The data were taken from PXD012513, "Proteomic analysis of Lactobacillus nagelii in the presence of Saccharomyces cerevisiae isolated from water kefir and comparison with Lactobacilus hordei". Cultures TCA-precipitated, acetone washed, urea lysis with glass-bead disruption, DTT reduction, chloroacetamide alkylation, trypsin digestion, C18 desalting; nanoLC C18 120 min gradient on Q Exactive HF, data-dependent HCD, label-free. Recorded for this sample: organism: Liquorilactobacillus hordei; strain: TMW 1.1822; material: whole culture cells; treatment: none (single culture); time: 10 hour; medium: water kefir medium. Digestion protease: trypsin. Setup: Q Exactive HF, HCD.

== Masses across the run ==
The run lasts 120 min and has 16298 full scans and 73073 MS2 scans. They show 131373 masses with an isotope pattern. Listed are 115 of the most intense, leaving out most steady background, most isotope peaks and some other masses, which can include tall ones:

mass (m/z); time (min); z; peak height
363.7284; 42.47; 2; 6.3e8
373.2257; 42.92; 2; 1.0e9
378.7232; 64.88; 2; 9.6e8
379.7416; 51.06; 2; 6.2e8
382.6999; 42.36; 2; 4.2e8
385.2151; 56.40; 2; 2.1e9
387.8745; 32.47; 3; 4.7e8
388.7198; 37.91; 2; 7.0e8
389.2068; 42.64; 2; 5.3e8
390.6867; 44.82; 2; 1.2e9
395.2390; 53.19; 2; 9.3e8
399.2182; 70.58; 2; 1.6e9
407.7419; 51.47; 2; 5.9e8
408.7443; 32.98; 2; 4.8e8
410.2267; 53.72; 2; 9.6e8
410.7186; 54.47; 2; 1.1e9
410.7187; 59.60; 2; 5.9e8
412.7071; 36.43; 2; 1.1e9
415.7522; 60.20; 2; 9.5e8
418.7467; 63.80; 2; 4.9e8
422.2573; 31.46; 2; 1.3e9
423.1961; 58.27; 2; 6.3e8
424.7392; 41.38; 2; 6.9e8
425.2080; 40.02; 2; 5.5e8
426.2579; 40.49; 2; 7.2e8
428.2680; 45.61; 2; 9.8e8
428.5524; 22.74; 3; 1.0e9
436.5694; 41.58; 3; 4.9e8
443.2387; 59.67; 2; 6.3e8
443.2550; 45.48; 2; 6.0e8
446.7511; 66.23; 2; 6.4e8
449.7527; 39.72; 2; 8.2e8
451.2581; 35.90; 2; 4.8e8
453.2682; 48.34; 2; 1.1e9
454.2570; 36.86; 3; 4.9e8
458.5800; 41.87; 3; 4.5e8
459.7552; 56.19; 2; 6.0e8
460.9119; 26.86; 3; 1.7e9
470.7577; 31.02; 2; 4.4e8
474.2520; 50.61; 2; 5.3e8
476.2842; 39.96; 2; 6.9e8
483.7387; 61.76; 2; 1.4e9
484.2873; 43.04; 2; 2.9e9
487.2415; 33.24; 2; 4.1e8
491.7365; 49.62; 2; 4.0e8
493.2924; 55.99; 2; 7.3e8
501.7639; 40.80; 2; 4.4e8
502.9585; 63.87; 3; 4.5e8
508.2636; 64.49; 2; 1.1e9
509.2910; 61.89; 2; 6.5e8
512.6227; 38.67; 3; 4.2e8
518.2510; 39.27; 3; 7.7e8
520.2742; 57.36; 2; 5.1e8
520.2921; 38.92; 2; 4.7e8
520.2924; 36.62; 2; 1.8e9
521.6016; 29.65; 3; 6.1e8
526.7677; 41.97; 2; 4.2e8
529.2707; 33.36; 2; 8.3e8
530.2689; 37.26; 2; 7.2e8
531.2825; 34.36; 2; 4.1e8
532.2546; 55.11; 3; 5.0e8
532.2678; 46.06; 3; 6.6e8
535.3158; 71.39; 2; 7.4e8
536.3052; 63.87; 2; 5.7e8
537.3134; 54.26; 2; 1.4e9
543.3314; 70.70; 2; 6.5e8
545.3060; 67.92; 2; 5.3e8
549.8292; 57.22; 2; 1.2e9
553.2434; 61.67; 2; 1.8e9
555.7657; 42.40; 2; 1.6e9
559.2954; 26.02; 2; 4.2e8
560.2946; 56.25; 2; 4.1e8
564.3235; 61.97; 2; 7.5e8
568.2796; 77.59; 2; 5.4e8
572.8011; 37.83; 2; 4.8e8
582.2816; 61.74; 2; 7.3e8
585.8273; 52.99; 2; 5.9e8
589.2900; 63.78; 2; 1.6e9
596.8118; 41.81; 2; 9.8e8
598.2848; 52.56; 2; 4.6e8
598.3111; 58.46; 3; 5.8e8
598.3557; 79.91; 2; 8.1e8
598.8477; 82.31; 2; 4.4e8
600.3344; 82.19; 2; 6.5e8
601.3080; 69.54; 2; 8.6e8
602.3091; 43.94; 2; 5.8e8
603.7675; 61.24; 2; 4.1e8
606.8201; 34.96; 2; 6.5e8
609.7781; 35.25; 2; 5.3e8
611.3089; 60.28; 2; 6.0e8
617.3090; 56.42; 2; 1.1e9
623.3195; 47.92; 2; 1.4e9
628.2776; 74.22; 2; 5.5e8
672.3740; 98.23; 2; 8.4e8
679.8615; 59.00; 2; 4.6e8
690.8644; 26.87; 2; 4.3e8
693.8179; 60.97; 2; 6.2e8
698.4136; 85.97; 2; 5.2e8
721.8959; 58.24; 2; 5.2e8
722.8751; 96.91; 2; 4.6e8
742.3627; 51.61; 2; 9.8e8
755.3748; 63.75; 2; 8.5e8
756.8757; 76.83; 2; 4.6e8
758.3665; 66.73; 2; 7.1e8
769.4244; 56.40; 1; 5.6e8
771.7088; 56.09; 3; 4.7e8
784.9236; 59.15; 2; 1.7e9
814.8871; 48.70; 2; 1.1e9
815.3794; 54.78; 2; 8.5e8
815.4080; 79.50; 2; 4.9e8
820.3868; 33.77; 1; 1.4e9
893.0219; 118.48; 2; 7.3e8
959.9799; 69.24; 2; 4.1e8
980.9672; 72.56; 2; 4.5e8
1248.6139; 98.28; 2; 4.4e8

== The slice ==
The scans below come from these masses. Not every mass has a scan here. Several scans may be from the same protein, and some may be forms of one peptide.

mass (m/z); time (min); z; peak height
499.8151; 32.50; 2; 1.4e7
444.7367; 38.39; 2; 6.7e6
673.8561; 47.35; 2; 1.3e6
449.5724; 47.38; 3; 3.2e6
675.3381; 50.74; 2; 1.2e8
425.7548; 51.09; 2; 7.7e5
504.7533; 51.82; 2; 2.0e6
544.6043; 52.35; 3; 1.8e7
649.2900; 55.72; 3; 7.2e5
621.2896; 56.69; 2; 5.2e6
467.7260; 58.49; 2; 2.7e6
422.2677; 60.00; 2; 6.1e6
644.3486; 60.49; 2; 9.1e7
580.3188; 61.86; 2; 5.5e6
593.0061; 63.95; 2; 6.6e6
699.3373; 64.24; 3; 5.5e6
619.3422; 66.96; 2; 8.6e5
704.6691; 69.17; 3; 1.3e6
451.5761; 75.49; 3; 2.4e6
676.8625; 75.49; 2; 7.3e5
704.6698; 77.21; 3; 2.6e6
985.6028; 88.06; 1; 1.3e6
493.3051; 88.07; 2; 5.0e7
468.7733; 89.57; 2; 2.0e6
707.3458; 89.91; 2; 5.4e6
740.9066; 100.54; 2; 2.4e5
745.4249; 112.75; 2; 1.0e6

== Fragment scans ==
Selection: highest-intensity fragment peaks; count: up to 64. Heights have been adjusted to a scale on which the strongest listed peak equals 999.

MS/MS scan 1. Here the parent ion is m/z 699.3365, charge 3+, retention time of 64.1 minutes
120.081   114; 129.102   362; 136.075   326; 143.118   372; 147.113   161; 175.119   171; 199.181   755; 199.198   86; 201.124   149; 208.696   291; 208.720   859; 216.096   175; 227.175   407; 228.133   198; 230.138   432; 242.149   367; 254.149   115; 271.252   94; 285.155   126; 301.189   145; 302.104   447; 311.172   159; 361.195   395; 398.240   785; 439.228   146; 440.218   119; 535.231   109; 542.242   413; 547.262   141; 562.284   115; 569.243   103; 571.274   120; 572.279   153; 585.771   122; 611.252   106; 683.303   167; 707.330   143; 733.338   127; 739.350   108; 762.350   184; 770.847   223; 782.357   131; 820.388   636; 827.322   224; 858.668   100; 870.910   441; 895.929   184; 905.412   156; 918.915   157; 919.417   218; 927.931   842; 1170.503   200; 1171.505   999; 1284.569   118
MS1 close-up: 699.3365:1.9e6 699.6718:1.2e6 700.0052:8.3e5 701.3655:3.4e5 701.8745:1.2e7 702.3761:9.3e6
Fragment matches:
- 147.113: y1 +K
- 611.252: y5
- 827.322: y7 +SE
- 535.231: y9 2+ +NK
- 1170.503: y10 +T
- 585.771: y10 2+
- 770.847: y13 2+ +QEL
- 820.388: y14 2+ +V
- 870.910: y15 2+ +T
- 927.931: y16 2+ +N
- 242.149: b3 +AGI
- 129.102: y1-H2O
- 762.350: y13-NH3 2+
- 895.929: y16-CH4SO 2+
- 918.915: y16-H2O 2+
- 919.417: y16-NH3 2+
- 439.228: b5-H2O
- 440.218: b5-NH3
- 285.155: internal GIN
ID: AGINTVQELTNKSEADM[+15.9949]MK (confidence 0.50); or AGINTVQELTNKSEADMM[+15.9949]K (confidence 0.50)
The peaks do not settle the modification site.
From: DNA-directed RNA polymerase subunit alpha (rpoA, A0A3S6QM59, Liquorilactobacillus hordei)

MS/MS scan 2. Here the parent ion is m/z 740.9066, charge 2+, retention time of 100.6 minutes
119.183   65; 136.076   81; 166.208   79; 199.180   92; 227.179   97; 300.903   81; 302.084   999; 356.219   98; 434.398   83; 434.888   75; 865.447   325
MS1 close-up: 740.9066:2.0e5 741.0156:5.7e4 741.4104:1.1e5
Fragment matches:
- 865.447: y8
- 227.179: b2 +LL
- 356.219: b3 +E
- 199.180: a2
- 136.076: imm Y
ID: LLELFPTVGYNSK (confidence 0.75)
From: 2-succinylbenzoate--CoA ligase (menE, A0A3Q8CTN8, Liquorilactobacillus hordei), if the peptide is right

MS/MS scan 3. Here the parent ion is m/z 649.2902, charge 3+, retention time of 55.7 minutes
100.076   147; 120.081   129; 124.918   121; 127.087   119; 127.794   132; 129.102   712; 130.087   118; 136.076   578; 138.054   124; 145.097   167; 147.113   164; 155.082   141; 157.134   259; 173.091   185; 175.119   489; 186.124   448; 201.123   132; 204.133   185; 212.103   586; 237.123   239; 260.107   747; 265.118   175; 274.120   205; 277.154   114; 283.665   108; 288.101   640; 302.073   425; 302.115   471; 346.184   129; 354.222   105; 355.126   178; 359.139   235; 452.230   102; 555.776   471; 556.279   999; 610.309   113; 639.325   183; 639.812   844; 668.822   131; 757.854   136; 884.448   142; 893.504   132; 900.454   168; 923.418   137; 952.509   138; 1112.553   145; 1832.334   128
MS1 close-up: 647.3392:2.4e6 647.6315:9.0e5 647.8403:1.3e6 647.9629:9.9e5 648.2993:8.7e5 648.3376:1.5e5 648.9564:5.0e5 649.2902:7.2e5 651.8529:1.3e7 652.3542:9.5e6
Fragment matches: no ion series assigned
ID: no peptide assigned

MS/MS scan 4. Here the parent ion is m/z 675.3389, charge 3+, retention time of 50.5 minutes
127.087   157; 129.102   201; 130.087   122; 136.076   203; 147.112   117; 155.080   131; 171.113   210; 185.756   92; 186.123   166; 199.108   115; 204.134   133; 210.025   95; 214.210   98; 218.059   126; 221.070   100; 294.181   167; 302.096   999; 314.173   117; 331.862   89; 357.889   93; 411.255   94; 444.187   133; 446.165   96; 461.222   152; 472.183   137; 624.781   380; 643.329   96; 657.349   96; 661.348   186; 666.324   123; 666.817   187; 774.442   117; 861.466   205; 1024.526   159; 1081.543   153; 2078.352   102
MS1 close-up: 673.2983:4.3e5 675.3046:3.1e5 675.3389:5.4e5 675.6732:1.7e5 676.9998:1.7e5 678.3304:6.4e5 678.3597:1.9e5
Fragment matches: no ion series assigned
ID: no peptide assigned

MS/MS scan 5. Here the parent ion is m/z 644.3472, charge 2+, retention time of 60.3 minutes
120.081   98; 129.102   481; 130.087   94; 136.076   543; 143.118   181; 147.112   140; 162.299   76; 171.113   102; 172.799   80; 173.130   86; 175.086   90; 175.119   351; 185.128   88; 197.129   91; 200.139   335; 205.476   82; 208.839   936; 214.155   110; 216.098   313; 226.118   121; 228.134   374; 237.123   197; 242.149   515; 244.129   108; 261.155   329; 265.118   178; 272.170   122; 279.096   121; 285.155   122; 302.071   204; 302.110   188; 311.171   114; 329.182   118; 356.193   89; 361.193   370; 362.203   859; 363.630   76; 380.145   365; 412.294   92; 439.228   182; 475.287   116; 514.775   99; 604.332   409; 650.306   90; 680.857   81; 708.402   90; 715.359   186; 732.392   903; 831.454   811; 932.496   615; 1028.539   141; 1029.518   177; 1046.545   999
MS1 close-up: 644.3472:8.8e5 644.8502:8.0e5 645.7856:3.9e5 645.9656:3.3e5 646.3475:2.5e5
Fragment matches:
- 147.112: y1 +K
- 261.155: y2 +N
- 362.203: y3 +T
- 475.287: y4 +L
- 604.332: y5 +E
- 732.392: y6 +Q
- 831.454: y7 +V
- 932.496: y8 +T
- 1046.545: y9 +N
- 242.149: b3 +AGI
- 356.193: b4 +N
- 129.102: y1-H2O
- 130.087: y1-NH3
- 244.129: y2-NH3
- 715.359: y6-NH3
- 1028.539: y9-H2O
- 1029.518: y9-NH3
- 514.775: y9-H2O 2+
- 439.228: b5-H2O
- 214.155: a3
- 143.118: internal GI-CO
- 171.113: internal GI
- 200.139: internal IN-CO
- 216.098: internal NT
- 228.134: internal IN
- 285.155: internal GIN
- 311.171: internal INT-H2O
- 329.182: internal INT
ID: AGINTVQELTNK (confidence 0.99)
From: DNA-directed RNA polymerase subunit alpha (rpoA, A0A3S6QM59, Liquorilactobacillus hordei)

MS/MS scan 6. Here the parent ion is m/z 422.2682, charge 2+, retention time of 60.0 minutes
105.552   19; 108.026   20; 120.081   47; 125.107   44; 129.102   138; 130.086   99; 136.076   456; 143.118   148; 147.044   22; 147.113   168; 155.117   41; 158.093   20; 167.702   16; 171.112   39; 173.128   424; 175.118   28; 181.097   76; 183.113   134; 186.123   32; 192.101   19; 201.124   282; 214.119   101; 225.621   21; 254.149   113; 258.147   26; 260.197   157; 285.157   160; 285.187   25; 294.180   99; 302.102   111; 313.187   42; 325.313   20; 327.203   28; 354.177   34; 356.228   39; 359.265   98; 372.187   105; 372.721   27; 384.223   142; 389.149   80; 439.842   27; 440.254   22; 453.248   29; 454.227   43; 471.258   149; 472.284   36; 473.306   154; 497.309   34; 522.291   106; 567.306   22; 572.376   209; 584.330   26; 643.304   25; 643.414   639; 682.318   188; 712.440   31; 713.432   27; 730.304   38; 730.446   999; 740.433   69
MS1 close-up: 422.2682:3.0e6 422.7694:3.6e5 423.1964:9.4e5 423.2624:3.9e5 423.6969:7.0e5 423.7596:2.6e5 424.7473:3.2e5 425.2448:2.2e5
Fragment matches:
- 147.113: y1 +K
- 260.197: y2 +L
- 359.265: y3 +V
- 473.306: y4 +N
- 572.376: y5 +V
- 643.414: y6 +A
- 730.446: y7 +S
- 201.124: b2 +LS
- 129.102: y1-H2O
- 130.086: y1-NH3
- 712.440: y7-H2O
- 183.113: b2-H2O
- 254.149: b3-H2O
- 173.128: a2
- 143.118: internal AV-CO
- 171.112: internal AV
- 186.123: internal VN-CO
- 214.119: internal VN
- 258.147: internal SAV
- 285.157: internal AVN
- 313.187: internal VNV
- 327.203: internal NVL
- 372.187: internal SAVN
- 384.223: internal AVNV
ID: LSAVNVLK (confidence 0.99)
From: HEAT repeat domain-containing protein (BSQ49_12580, A0A3S6QY27, Liquorilactobacillus hordei)

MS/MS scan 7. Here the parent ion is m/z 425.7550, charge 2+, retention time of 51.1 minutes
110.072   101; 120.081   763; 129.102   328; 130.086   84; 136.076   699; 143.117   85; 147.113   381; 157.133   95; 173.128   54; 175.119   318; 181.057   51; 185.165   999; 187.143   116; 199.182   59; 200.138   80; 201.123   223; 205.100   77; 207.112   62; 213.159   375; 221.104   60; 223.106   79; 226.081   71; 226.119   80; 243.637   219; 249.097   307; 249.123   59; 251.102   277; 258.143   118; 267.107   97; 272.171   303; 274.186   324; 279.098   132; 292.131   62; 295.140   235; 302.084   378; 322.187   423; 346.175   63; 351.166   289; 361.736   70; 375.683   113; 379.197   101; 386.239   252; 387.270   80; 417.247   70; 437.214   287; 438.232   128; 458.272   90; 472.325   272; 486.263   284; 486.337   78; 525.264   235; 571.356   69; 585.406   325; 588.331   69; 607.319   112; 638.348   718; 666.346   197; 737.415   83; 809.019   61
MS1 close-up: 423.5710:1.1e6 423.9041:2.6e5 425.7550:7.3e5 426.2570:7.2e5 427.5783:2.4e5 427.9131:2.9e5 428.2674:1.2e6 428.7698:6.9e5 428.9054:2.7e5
Fragment matches:
- 147.113: y1 +K
- 438.232: y3 +YQ
- 525.264: y4 +S
- 638.348: y5 +L
- 737.415: y6 +V
- 213.159: b2 +LV
- 129.102: y1-H2O
- 130.086: y1-NH3
- 258.143: y2-NH3
- 185.165: a2
- 136.076: imm Y
ID: LVLSYQK (confidence 0.90)
From: Type VII secretion protein EssB (BSQ49_01735, A0A3Q8CY01, Liquorilactobacillus hordei)

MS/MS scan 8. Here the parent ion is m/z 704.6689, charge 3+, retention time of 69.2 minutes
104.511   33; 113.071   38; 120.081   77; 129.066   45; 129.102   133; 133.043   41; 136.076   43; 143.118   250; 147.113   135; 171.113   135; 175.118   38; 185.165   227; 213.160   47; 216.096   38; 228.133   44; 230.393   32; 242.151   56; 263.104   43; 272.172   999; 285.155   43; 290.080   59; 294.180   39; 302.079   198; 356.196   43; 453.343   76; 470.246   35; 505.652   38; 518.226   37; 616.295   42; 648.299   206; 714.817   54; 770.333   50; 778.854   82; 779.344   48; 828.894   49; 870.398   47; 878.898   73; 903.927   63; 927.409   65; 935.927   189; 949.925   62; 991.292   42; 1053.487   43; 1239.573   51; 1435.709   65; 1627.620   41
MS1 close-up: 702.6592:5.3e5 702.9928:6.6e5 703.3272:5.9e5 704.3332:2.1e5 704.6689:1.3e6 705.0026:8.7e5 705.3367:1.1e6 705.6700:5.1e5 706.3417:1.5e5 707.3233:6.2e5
Relative to scan 5, this peptide measures about 824.31 Da heavier. Shared peaks include scan 5's b3, b4 and y1.
Fragment matches:
- 147.113: y1 +K
- 714.817: y12 2+
- 778.854: y13 2+ +Q
- 878.898: y15 2+ +TV
- 935.927: y16 2+ +N
- 129.066: b2 +AG
- 242.151: b3 +I
- 356.196: b4 +N
- 129.102: y1-H2O
- 770.333: y13-NH3 2+
- 870.398: y15-NH3 2+
- 903.927: y16-CH4SO 2+
- 927.409: y16-NH3 2+
ID: AGINTVQELTNKSEADM[+15.9949]M[+15.9949]K (confidence 0.90)
From: DNA-directed RNA polymerase subunit alpha (rpoA, A0A3S6QM59, Liquorilactobacillus hordei)

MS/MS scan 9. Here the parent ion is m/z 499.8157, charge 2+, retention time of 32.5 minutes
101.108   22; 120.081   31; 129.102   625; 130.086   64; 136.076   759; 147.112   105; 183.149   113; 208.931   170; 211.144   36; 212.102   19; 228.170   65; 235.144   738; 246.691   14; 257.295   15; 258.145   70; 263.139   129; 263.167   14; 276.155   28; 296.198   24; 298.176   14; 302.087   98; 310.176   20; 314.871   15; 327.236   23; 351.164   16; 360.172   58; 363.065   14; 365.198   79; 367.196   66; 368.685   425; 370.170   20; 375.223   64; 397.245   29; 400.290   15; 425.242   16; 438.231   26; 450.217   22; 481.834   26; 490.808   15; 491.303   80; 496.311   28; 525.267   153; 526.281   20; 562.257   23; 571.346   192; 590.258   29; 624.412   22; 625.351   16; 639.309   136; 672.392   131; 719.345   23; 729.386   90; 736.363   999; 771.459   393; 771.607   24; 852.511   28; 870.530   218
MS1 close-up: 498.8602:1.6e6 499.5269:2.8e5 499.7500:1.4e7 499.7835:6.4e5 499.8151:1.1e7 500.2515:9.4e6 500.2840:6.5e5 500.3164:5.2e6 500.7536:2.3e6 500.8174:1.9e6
Fragment matches:
- 147.112: y1 +K
- 276.155: y2 +E
- 375.223: y3 +V
- 571.346: y5 +PV
- 672.392: y6 +T
- 771.459: y7 +V
- 870.530: y8 +V
- 228.170: b2 +KV
- 327.236: b3 +V
- 624.412: b6 +TPV
- 852.511: b8 +VE
- 129.102: y1-H2O
- 130.086: y1-NH3
- 258.145: y2-H2O
- 211.144: b2-NH3
- 101.108: a1
- 490.808: p-H2O 2+
- 491.303: p-NH3 2+
- 296.198: internal PVV
- 298.176: internal VTP
- 397.245: internal VVTP
- 425.242: internal PVVE
ID: KVVTPVVEK (confidence 0.99)
From: OxaA (BSQ49_04835, A0A3Q8CBY9, Liquorilactobacillus hordei)
Apparently also in the isolation window: VYPNSAGYK (2+, m/z 499.75): b2 263.139, y2 310.176, y3 367.196, y4 438.231, y5 525.267, y6 639.309, y7 736.363

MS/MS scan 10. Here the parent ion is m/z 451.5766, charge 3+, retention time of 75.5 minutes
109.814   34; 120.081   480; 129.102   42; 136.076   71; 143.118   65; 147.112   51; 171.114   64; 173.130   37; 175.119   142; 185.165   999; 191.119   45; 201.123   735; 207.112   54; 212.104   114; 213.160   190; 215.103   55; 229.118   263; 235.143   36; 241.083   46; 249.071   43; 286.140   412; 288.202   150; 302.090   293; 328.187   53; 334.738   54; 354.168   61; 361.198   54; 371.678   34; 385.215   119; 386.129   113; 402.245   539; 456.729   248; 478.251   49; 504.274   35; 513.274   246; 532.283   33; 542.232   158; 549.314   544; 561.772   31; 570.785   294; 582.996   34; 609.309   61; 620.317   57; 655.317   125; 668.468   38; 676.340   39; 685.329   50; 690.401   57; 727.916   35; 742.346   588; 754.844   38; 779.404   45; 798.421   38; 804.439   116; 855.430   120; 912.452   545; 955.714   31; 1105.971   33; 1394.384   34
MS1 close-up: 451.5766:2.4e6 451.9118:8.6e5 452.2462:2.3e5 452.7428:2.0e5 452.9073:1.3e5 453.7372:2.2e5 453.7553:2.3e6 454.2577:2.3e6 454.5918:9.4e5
Fragment matches:
- 249.071: y2 +DD
- 386.129: y3 +H
- 542.232: y4 +R
- 655.317: y5 +L
- 742.346: y6 +S
- 371.678: y6 2+
- 855.430: y7 +L
- 912.452: y8 +G
- 456.729: y8 2+
- 513.274: y9 2+ +L
- 570.785: y10 2+ +D
- 620.317: y11 2+ +V
- 213.160: b2 +LV
- 328.187: b3 +D
- 185.165: a2
- 143.118: internal LG-CO
- 171.114: internal LG
- 173.130: internal LS-CO
- 201.123: internal LS
- 215.103: internal VD
- 229.118: internal DL
- 286.140: internal DLG
ID: LVDLGLSLRHDD (confidence 0.99)
From: DNA-directed RNA polymerase subunit alpha (rpoA, A0A3S6QM59, Liquorilactobacillus hordei)

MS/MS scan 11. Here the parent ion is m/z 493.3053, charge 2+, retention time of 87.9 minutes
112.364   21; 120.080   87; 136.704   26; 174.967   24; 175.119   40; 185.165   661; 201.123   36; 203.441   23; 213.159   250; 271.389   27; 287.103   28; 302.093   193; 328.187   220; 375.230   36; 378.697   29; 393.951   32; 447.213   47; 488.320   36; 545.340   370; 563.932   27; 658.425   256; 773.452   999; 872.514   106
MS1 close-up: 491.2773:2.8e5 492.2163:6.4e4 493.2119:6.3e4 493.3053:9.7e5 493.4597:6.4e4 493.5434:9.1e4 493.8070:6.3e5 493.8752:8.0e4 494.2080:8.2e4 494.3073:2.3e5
Compared with scan 10, this peptide measures about 367.11 Da lighter. Recurring here: that scan's b2 and b3. Moved by the same mass: that scan's y4 to 175.119 (y1 here), y6 to 375.230 (y3 here), y7 to 488.320 (y4 here), y8 to 545.340 (y5 here).
Fragment matches:
- 175.119: y1 +R
- 375.230: y3 +SL
- 488.320: y4 +L
- 545.340: y5 +G
- 658.425: y6 +L
- 773.452: y7 +D
- 872.514: y8 +V
- 213.159: b2 +LV
- 328.187: b3 +D
- 185.165: a2
- 201.123: internal LS
ID: LVDLGLSLR (confidence 0.99)
From: DNA-directed RNA polymerase subunit alpha (rpoA, A0A3S6QM59, Liquorilactobacillus hordei)

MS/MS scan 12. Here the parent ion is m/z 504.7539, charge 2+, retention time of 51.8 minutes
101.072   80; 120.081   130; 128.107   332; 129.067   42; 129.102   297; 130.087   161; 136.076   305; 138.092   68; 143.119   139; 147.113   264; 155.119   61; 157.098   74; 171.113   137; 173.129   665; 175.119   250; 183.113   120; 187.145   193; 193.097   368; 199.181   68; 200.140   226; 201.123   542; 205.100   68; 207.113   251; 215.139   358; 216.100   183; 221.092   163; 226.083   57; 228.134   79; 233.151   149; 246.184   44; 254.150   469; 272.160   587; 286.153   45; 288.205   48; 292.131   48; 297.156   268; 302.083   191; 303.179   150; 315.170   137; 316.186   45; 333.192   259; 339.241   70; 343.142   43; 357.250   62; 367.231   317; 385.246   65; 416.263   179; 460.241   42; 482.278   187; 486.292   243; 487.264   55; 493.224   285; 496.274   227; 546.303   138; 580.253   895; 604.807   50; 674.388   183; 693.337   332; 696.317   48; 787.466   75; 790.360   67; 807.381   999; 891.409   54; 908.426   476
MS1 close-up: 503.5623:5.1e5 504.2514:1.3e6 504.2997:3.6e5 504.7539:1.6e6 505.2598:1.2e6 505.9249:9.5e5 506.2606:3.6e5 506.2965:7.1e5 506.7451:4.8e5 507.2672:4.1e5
Fragment matches:
- 147.113: y1 +K
- 333.192: y2 +W
- 493.224: y3 +C[+57.0215]
- 580.253: y4 +S
- 693.337: y5 +I
- 807.381: y6 +N
- 908.426: y7 +T
- 201.123: b2 +VT
- 315.170: b3 +N
- 129.102: y1-H2O
- 130.087: y1-NH3
- 790.360: y6-NH3
- 891.409: y7-NH3
- 183.113: b2-H2O
- 297.156: b3-H2O
- 173.129: a2
- 200.140: internal NI-CO
- 216.100: internal TN
- 228.134: internal NI
ID: VTNISC[+57.0215]WK with an M+1 precursor (confidence 0.99)
From: 2-succinylbenzoate--CoA ligase (menE, A0A3Q8CTN8, Liquorilactobacillus hordei)

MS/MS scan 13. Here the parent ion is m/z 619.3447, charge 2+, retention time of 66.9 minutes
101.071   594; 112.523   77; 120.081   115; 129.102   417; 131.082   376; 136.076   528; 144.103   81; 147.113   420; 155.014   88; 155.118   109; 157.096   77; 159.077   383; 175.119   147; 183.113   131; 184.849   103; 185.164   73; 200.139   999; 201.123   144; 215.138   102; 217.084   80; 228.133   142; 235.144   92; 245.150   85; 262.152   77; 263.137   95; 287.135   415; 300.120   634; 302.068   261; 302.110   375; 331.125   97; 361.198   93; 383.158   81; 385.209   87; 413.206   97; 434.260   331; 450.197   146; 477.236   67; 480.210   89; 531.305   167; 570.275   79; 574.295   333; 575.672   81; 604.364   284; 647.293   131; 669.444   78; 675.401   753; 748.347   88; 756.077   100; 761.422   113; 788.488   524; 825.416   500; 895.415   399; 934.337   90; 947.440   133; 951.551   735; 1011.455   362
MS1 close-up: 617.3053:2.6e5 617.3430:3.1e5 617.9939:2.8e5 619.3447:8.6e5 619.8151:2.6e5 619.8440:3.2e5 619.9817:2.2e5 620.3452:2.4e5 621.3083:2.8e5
Fragment matches:
- 147.113: y1 +K
- 434.260: y4 +SSI
- 604.364: y6 +AV
- 675.401: y7 +A
- 788.488: y8 +I
- 951.551: y9 +Y
- 159.077: b2 +SA
- 287.135: b3 +Q
- 450.197: b4 +Y
- 129.102: y1-H2O
- 531.305: y10-H2O 2+
- 131.082: a2
- 101.071: imm Q
- 136.076: imm Y
ID: SAQYIAAVSSIK (confidence 0.99)
From: Type VII secretion protein EssB (BSQ49_01735, A0A3Q8CY01, Liquorilactobacillus hordei)

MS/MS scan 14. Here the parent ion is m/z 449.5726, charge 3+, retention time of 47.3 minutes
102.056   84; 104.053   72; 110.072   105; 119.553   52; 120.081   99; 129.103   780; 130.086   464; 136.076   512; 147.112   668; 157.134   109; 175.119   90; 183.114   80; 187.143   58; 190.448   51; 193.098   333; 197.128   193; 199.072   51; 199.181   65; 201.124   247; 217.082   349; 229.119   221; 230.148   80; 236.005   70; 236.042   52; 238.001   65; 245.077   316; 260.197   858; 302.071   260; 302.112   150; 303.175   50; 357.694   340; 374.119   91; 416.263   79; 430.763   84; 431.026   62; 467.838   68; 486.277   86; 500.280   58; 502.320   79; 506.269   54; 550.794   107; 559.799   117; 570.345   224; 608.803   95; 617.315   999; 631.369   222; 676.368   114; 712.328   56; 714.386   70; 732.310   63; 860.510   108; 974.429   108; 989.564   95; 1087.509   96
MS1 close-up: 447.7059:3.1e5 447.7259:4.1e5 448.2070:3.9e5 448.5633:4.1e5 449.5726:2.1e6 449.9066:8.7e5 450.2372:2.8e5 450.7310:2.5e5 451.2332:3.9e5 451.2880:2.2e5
Fragment matches:
- 147.112: y1 +K
- 260.197: y2 +I
- 502.320: y4 +IE
- 631.369: y5 +E
- 860.510: y7 +TK
- 430.763: y7 2+
- 989.564: y8 +E
- 559.799: y9 2+ +E
- 617.315: y10 2+ +D
- 229.119: b2 +ID
- 1087.509: b9
- 129.103: y1-H2O
- 130.086: y1-NH3
- 486.277: y8-H2O 2+
- 550.794: y9-H2O 2+
- 608.803: y10-NH3 2+
- 201.124: a2
- 217.082: internal DE-CO
- 230.148: internal TK
- 245.077: internal DE
- 374.119: internal DEE
- 102.056: imm E
ID: IDEETKEIEIK (confidence 0.99)
From: 2-succinylbenzoate--CoA ligase (menE, A0A3Q8CTN8, Liquorilactobacillus hordei)

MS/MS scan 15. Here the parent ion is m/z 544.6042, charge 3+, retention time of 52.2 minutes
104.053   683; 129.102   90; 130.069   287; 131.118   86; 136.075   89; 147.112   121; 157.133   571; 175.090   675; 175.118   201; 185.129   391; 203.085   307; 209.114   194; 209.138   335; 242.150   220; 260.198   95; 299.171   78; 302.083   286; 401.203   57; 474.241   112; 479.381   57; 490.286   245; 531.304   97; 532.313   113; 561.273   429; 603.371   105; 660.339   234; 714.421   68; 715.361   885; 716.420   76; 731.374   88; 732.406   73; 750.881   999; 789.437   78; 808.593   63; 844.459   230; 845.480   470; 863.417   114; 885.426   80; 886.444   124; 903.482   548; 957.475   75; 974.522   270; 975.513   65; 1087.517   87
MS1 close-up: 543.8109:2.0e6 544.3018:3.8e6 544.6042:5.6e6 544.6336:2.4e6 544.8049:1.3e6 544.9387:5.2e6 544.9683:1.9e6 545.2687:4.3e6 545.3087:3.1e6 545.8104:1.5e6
Fragment matches:
- 175.118: y1 +R
- 660.339: y5
- 731.374: y6 +A
- 715.361: y12 2+
- 750.881: y13 2+ +A
- 203.085: b2 +MA
- 1087.517: b10
- 175.090: a2
- 104.053: imm M
ID: MASVRPQMADIQER (confidence 0.90)
From: OxaA (BSQ49_04835, A0A3Q8CBY9, Liquorilactobacillus hordei)
Apparently also in the isolation window: LANGEITEIK (2+, m/z 544.30): y1 147.112, b2 185.129, y2 260.198, b3 299.171, y4 490.286, y5 603.371, y7 789.437, y8 903.482

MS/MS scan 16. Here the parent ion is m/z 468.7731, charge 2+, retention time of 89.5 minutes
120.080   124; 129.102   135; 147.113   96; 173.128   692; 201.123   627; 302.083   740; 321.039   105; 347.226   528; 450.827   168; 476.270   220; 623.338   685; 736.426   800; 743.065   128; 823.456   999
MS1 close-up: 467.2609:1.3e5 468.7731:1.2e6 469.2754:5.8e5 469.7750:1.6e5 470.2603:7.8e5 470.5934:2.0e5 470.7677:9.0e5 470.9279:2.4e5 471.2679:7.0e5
Fragment matches:
- 147.113: y1 +K
- 347.226: y3 +LS
- 476.270: y4 +E
- 623.338: y5 +F
- 736.426: y6 +L
- 823.456: y7 +S
- 201.123: b2 +LS
- 129.102: y1-H2O
- 173.128: a2
- 120.080: imm F
ID: LSLFELSK (confidence 0.99)
From: 2-succinylbenzoate--CoA ligase (menE, A0A3Q8CTN8, Liquorilactobacillus hordei)

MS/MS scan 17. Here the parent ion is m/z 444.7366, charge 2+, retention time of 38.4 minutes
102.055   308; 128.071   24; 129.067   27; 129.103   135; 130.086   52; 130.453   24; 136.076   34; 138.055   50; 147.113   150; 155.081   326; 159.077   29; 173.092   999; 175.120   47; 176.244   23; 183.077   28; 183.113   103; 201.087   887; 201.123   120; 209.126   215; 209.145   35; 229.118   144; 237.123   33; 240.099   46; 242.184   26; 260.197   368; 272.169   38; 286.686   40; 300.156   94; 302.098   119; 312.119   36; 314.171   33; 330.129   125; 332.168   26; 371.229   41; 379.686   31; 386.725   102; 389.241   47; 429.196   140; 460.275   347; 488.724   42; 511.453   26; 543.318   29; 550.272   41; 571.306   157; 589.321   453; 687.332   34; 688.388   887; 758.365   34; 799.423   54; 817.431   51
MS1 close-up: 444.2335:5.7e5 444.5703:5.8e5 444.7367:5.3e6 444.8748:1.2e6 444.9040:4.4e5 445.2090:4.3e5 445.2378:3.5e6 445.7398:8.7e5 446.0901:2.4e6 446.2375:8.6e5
Fragment matches:
- 147.113: y1 +K
- 260.197: y2 +L
- 389.241: y3 +E
- 460.275: y4 +A
- 589.321: y5 +E
- 688.388: y6 +V
- 817.431: y7 +E
- 201.087: b2 +AE
- 300.156: b3 +V
- 429.196: b4 +E
- 129.103: y1-H2O
- 130.086: y1-NH3
- 242.184: y2-H2O
- 371.229: y3-H2O
- 571.306: y5-H2O
- 799.423: y7-H2O
- 183.077: b2-H2O
- 173.092: a2
- 201.123: internal EV-CO
- 229.118: internal EV
- 312.119: internal EAE-H2O
- 314.171: internal AEL
- 330.129: internal EAE
- 102.055: imm E
ID: AEVEAELK (confidence 0.99)
From: OxaA (BSQ49_04835, A0A3Q8CBY9, Liquorilactobacillus hordei)

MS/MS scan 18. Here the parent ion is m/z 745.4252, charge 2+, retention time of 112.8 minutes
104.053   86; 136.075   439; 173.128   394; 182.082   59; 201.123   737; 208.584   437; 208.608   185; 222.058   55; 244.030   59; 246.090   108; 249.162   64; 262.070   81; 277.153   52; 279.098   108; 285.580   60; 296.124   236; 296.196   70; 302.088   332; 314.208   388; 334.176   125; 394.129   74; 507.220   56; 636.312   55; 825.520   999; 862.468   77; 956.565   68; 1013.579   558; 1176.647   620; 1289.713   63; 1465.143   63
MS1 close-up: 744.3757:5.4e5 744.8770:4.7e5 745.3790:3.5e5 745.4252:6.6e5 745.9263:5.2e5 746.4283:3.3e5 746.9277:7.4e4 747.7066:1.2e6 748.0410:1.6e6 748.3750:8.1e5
Fragment matches:
- 825.520: y7
- 956.565: y8 +M
- 1013.579: y9 +G
- 1176.647: y10 +Y
- 201.123: b2 +SL
- 314.208: b3 +I
- 296.196: b3-H2O
- 173.128: a2
- 277.153: internal IY
- 334.176: internal IYG
- 104.053: imm M
- 136.075: imm Y
ID: SLIYGMPVLLVER (confidence 0.90)
From: 2-succinylbenzoate--CoA ligase (menE, A0A3Q8CTN8, Liquorilactobacillus hordei)

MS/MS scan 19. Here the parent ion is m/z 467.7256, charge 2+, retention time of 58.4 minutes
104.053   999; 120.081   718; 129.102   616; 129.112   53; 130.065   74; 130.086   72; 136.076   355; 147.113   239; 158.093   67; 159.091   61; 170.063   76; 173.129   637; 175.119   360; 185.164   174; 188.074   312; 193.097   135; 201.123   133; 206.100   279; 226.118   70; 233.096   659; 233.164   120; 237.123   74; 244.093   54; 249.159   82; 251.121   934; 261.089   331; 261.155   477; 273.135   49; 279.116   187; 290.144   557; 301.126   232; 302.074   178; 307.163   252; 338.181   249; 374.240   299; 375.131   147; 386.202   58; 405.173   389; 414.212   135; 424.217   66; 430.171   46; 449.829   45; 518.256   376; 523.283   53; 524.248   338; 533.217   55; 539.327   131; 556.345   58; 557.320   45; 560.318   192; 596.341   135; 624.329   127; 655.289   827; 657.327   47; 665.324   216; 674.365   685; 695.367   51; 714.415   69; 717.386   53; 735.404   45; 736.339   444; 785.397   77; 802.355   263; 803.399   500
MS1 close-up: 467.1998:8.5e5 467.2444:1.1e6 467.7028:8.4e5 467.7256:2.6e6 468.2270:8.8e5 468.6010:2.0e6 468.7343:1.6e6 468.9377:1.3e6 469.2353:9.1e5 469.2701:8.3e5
Fragment matches:
- 147.113: y1 +K
- 261.155: y2 +N
- 374.240: y3 +L
- 560.318: y4 +W
- 674.365: y5 +N
- 803.399: y6 +E
- 261.089: b2 +ME
- 375.131: b3 +N
- 129.102: y1-H2O
- 130.086: y1-NH3
- 657.327: y5-NH3
- 785.397: y6-H2O
- 233.096: a2
- 414.212: internal NWL
- 430.171: internal ENW
- 104.053: imm M
- 159.091: imm W
ID: MENWLNK (confidence 0.99)
From: 2-succinylbenzoate--CoA ligase (menE, A0A3Q8CTN8, Liquorilactobacillus hordei)
Apparently also in the isolation window: AKGEPIIATVGGYK (3+, m/z 468.60): b4 386.202, y4 424.217, y5 523.283, b6 596.341, y6 624.329, y7 695.367

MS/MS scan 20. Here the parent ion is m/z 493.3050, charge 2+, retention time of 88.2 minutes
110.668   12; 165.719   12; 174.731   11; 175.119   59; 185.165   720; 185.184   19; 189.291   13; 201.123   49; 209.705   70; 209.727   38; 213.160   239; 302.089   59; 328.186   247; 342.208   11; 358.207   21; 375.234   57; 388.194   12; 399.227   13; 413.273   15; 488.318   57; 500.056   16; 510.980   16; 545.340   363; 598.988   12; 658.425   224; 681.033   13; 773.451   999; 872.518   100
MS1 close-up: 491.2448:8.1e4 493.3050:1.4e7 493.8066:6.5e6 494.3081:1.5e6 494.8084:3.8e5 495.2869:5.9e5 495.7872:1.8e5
Same precursor as scan 11 and at about the same time. Recurring here: that scan's b3, y1, y3, y4, y5, y6, y7 and y8.
Fragment matches:
- 175.119: y1 +R
- 375.234: y3 +SL
- 488.318: y4 +L
- 545.340: y5 +G
- 658.425: y6 +L
- 773.451: y7 +D
- 872.518: y8 +V
- 213.160: b2 +LV
- 328.186: b3 +D
- 358.207: y3-NH3
- 185.165: a2
- 201.123: internal LS
- 399.227: internal DLGL
ID: LVDLGLSLR (confidence 0.99)
From: DNA-directed RNA polymerase subunit alpha (rpoA, A0A3S6QM59, Liquorilactobacillus hordei)

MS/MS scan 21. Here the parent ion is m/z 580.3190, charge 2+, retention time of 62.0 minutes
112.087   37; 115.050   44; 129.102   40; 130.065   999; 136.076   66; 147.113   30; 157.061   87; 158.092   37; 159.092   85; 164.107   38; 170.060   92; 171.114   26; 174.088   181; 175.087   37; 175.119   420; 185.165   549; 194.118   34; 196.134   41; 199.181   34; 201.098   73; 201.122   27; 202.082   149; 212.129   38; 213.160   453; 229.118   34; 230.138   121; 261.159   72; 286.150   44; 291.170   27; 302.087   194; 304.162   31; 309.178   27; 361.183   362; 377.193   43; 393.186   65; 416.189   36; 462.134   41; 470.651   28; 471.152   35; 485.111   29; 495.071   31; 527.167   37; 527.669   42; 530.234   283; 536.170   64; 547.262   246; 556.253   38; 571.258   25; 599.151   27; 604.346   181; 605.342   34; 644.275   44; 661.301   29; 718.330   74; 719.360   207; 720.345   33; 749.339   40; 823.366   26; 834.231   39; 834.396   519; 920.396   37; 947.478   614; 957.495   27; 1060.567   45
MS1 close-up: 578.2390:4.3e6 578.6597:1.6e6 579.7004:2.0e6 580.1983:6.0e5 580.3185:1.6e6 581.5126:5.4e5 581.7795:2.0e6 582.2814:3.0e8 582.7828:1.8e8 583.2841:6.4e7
Fragment matches:
- 175.119: y1 +R
- 604.346: y5
- 719.360: y6 +D
- 834.396: y7 +D
- 947.478: y8 +I
- 1060.567: y9 +L
- 213.160: b2 +VL
- 158.092: y1-NH3
- 185.165: a2
- 201.122: internal SL
- 229.118: internal ID
- 112.087: imm R-NH3
ID: VLIDDSLQTR (confidence 0.98)
From: 2-succinylbenzoate--CoA ligase (menE, A0A3Q8CTN8, Liquorilactobacillus hordei)

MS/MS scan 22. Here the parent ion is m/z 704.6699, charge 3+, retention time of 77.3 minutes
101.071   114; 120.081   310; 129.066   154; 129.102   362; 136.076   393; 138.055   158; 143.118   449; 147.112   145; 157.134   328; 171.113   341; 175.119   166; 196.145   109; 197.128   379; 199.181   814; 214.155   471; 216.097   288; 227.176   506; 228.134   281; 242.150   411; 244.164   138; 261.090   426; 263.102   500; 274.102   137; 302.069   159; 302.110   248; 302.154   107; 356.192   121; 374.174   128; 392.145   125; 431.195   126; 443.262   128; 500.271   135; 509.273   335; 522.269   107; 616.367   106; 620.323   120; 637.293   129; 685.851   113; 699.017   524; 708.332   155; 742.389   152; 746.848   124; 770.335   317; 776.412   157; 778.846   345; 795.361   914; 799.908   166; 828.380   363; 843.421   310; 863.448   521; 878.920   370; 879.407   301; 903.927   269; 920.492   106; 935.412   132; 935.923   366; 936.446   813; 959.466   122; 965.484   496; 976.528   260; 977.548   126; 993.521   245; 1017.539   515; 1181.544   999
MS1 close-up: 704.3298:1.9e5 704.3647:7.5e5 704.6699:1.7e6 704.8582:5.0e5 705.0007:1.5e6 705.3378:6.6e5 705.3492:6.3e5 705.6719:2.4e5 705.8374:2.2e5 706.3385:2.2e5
Same precursor as scan 8, but 8 min later. Shared peaks include scan 8's b2, b3, b4, y1, y13 2+ and y16 2+.
Fragment matches:
- 147.112: y1 +K
- 778.846: y13 2+
- 828.380: y14 2+ +V
- 878.920: y15 2+ +T
- 935.923: y16 2+ +N
- 129.066: b2 +AG
- 242.150: b3 +I
- 356.192: b4 +N
- 129.102: y1-H2O
- 746.848: y13-CH4SO 2+
- 770.335: y13-NH3 2+
- 903.927: y16-CH4SO 2+
- 101.071: a2
- 214.155: a3
ID: AGINTVQELTNKSEADM[+15.9949]M[+15.9949]K (confidence 0.90)
From: DNA-directed RNA polymerase subunit alpha (rpoA, A0A3S6QM59, Liquorilactobacillus hordei)

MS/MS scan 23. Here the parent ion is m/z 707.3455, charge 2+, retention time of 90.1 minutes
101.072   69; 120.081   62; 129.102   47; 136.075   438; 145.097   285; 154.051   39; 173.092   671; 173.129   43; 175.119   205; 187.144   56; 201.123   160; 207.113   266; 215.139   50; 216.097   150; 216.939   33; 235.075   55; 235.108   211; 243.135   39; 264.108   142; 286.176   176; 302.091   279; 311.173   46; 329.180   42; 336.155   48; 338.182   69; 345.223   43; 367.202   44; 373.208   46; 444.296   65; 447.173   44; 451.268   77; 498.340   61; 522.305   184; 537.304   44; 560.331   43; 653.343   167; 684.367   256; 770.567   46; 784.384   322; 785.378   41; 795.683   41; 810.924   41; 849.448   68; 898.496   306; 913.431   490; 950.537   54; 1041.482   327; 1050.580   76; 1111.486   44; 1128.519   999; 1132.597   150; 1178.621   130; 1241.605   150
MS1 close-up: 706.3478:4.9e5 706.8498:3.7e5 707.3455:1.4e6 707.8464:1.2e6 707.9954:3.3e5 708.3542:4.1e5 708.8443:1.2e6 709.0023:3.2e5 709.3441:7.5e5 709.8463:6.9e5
Fragment matches:
- 175.119: y1 +R
- 338.182: y2 +Y
- 451.268: y3 +L
- 522.305: y4 +A
- 653.343: y5 +M
- 784.384: y6 +M
- 913.431: y7 +E
- 1041.482: y8 +Q
- 1128.519: y9 +S
- 1241.605: y10 +I
- 173.092: b2 +TA
- 286.176: b3 +I
- 373.208: b4 +S
- 1111.486: y9-NH3
- 145.097: a2
- 173.129: internal IS-CO
- 201.123: internal IS
- 216.097: internal SQ
- 311.173: internal ISQ-H2O
- 329.180: internal ISQ
- 101.072: imm Q
- 136.075: imm Y
ID: TAISQEMMALYR (confidence 0.99)
From: OxaA (BSQ49_04835, A0A3Q8CBY9, Liquorilactobacillus hordei)

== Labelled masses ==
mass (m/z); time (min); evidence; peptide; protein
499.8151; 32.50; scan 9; KVVTPVVEK; OxaA (A0A3Q8CBY9)
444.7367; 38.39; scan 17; AEVEAELK; OxaA (A0A3Q8CBY9)
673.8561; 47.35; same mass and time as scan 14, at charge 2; IDEETKEIEIK; menE
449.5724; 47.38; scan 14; IDEETKEIEIK; menE
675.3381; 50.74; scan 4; not assigned; -
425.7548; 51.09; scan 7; LVLSYQK; Type VII secretion protein EssB (A0A3Q8CY01)
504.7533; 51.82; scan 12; VTNISC[+57.0215]WK with an M+1 precursor; menE
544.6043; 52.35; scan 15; MASVRPQMADIQER; OxaA (A0A3Q8CBY9)
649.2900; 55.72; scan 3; not assigned; -
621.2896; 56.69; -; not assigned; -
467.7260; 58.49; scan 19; MENWLNK; menE
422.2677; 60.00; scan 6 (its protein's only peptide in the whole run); LSAVNVLK; HEAT repeat domain-containing protein (A0A3S6QY27) (rests on one peptide)
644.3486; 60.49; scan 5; AGINTVQELTNK; rpoA
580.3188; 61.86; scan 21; VLIDDSLQTR; menE
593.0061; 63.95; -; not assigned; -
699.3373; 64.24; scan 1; AGINTVQELTNKSEADM[+15.9949]MK (site uncertain); rpoA
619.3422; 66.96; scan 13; SAQYIAAVSSIK; Type VII secretion protein EssB (A0A3Q8CY01)
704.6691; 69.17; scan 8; AGINTVQELTNKSEADM[+15.9949]M[+15.9949]K; rpoA
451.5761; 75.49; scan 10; LVDLGLSLRHDD; rpoA
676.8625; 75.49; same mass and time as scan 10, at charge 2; LVDLGLSLRHDD; rpoA
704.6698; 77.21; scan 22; AGINTVQELTNKSEADM[+15.9949]M[+15.9949]K; rpoA
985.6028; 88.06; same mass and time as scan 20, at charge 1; LVDLGLSLR; rpoA
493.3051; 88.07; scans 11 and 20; LVDLGLSLR; rpoA
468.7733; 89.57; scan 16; LSLFELSK; menE
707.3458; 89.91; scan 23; TAISQEMMALYR; OxaA (A0A3Q8CBY9)
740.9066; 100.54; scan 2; LLELFPTVGYNSK (uncertain); menE, if the peptide is right
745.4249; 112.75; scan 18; SLIYGMPVLLVER; menE

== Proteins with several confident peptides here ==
- Scans 1, 5, 8, 10, 11, 20 and 22: 4 peptides of DNA-directed RNA polymerase subunit alpha (rpoA, A0A3S6QM59, Liquorilactobacillus hordei). These scans cover residues 269-287 and 303-314 of its 314 residues.
- Scans 7 and 13: 2 peptides of Type VII secretion protein EssB (BSQ49_01735, A0A3Q8CY01, Liquorilactobacillus hordei). These scans cover residues 60-66 and 278-289 of its 395 residues.
- Scans 9, 15, 17 and 23: 4 peptides of OxaA (BSQ49_04835, A0A3Q8CBY9, Liquorilactobacillus hordei). These scans cover residues 92-105, 116-127, 255-262 and 268-276 of its 305 residues.
- Scans 12, 14, 16, 18, 19 and 21: 6 peptides of 2-succinylbenzoate--CoA ligase (menE, A0A3Q8CTN8, Liquorilactobacillus hordei). These scans cover residues 1-7, 83-90, 100-109, 119-126, 209-221 and 326-336 of its 480 residues. Scan 2 may belong here too.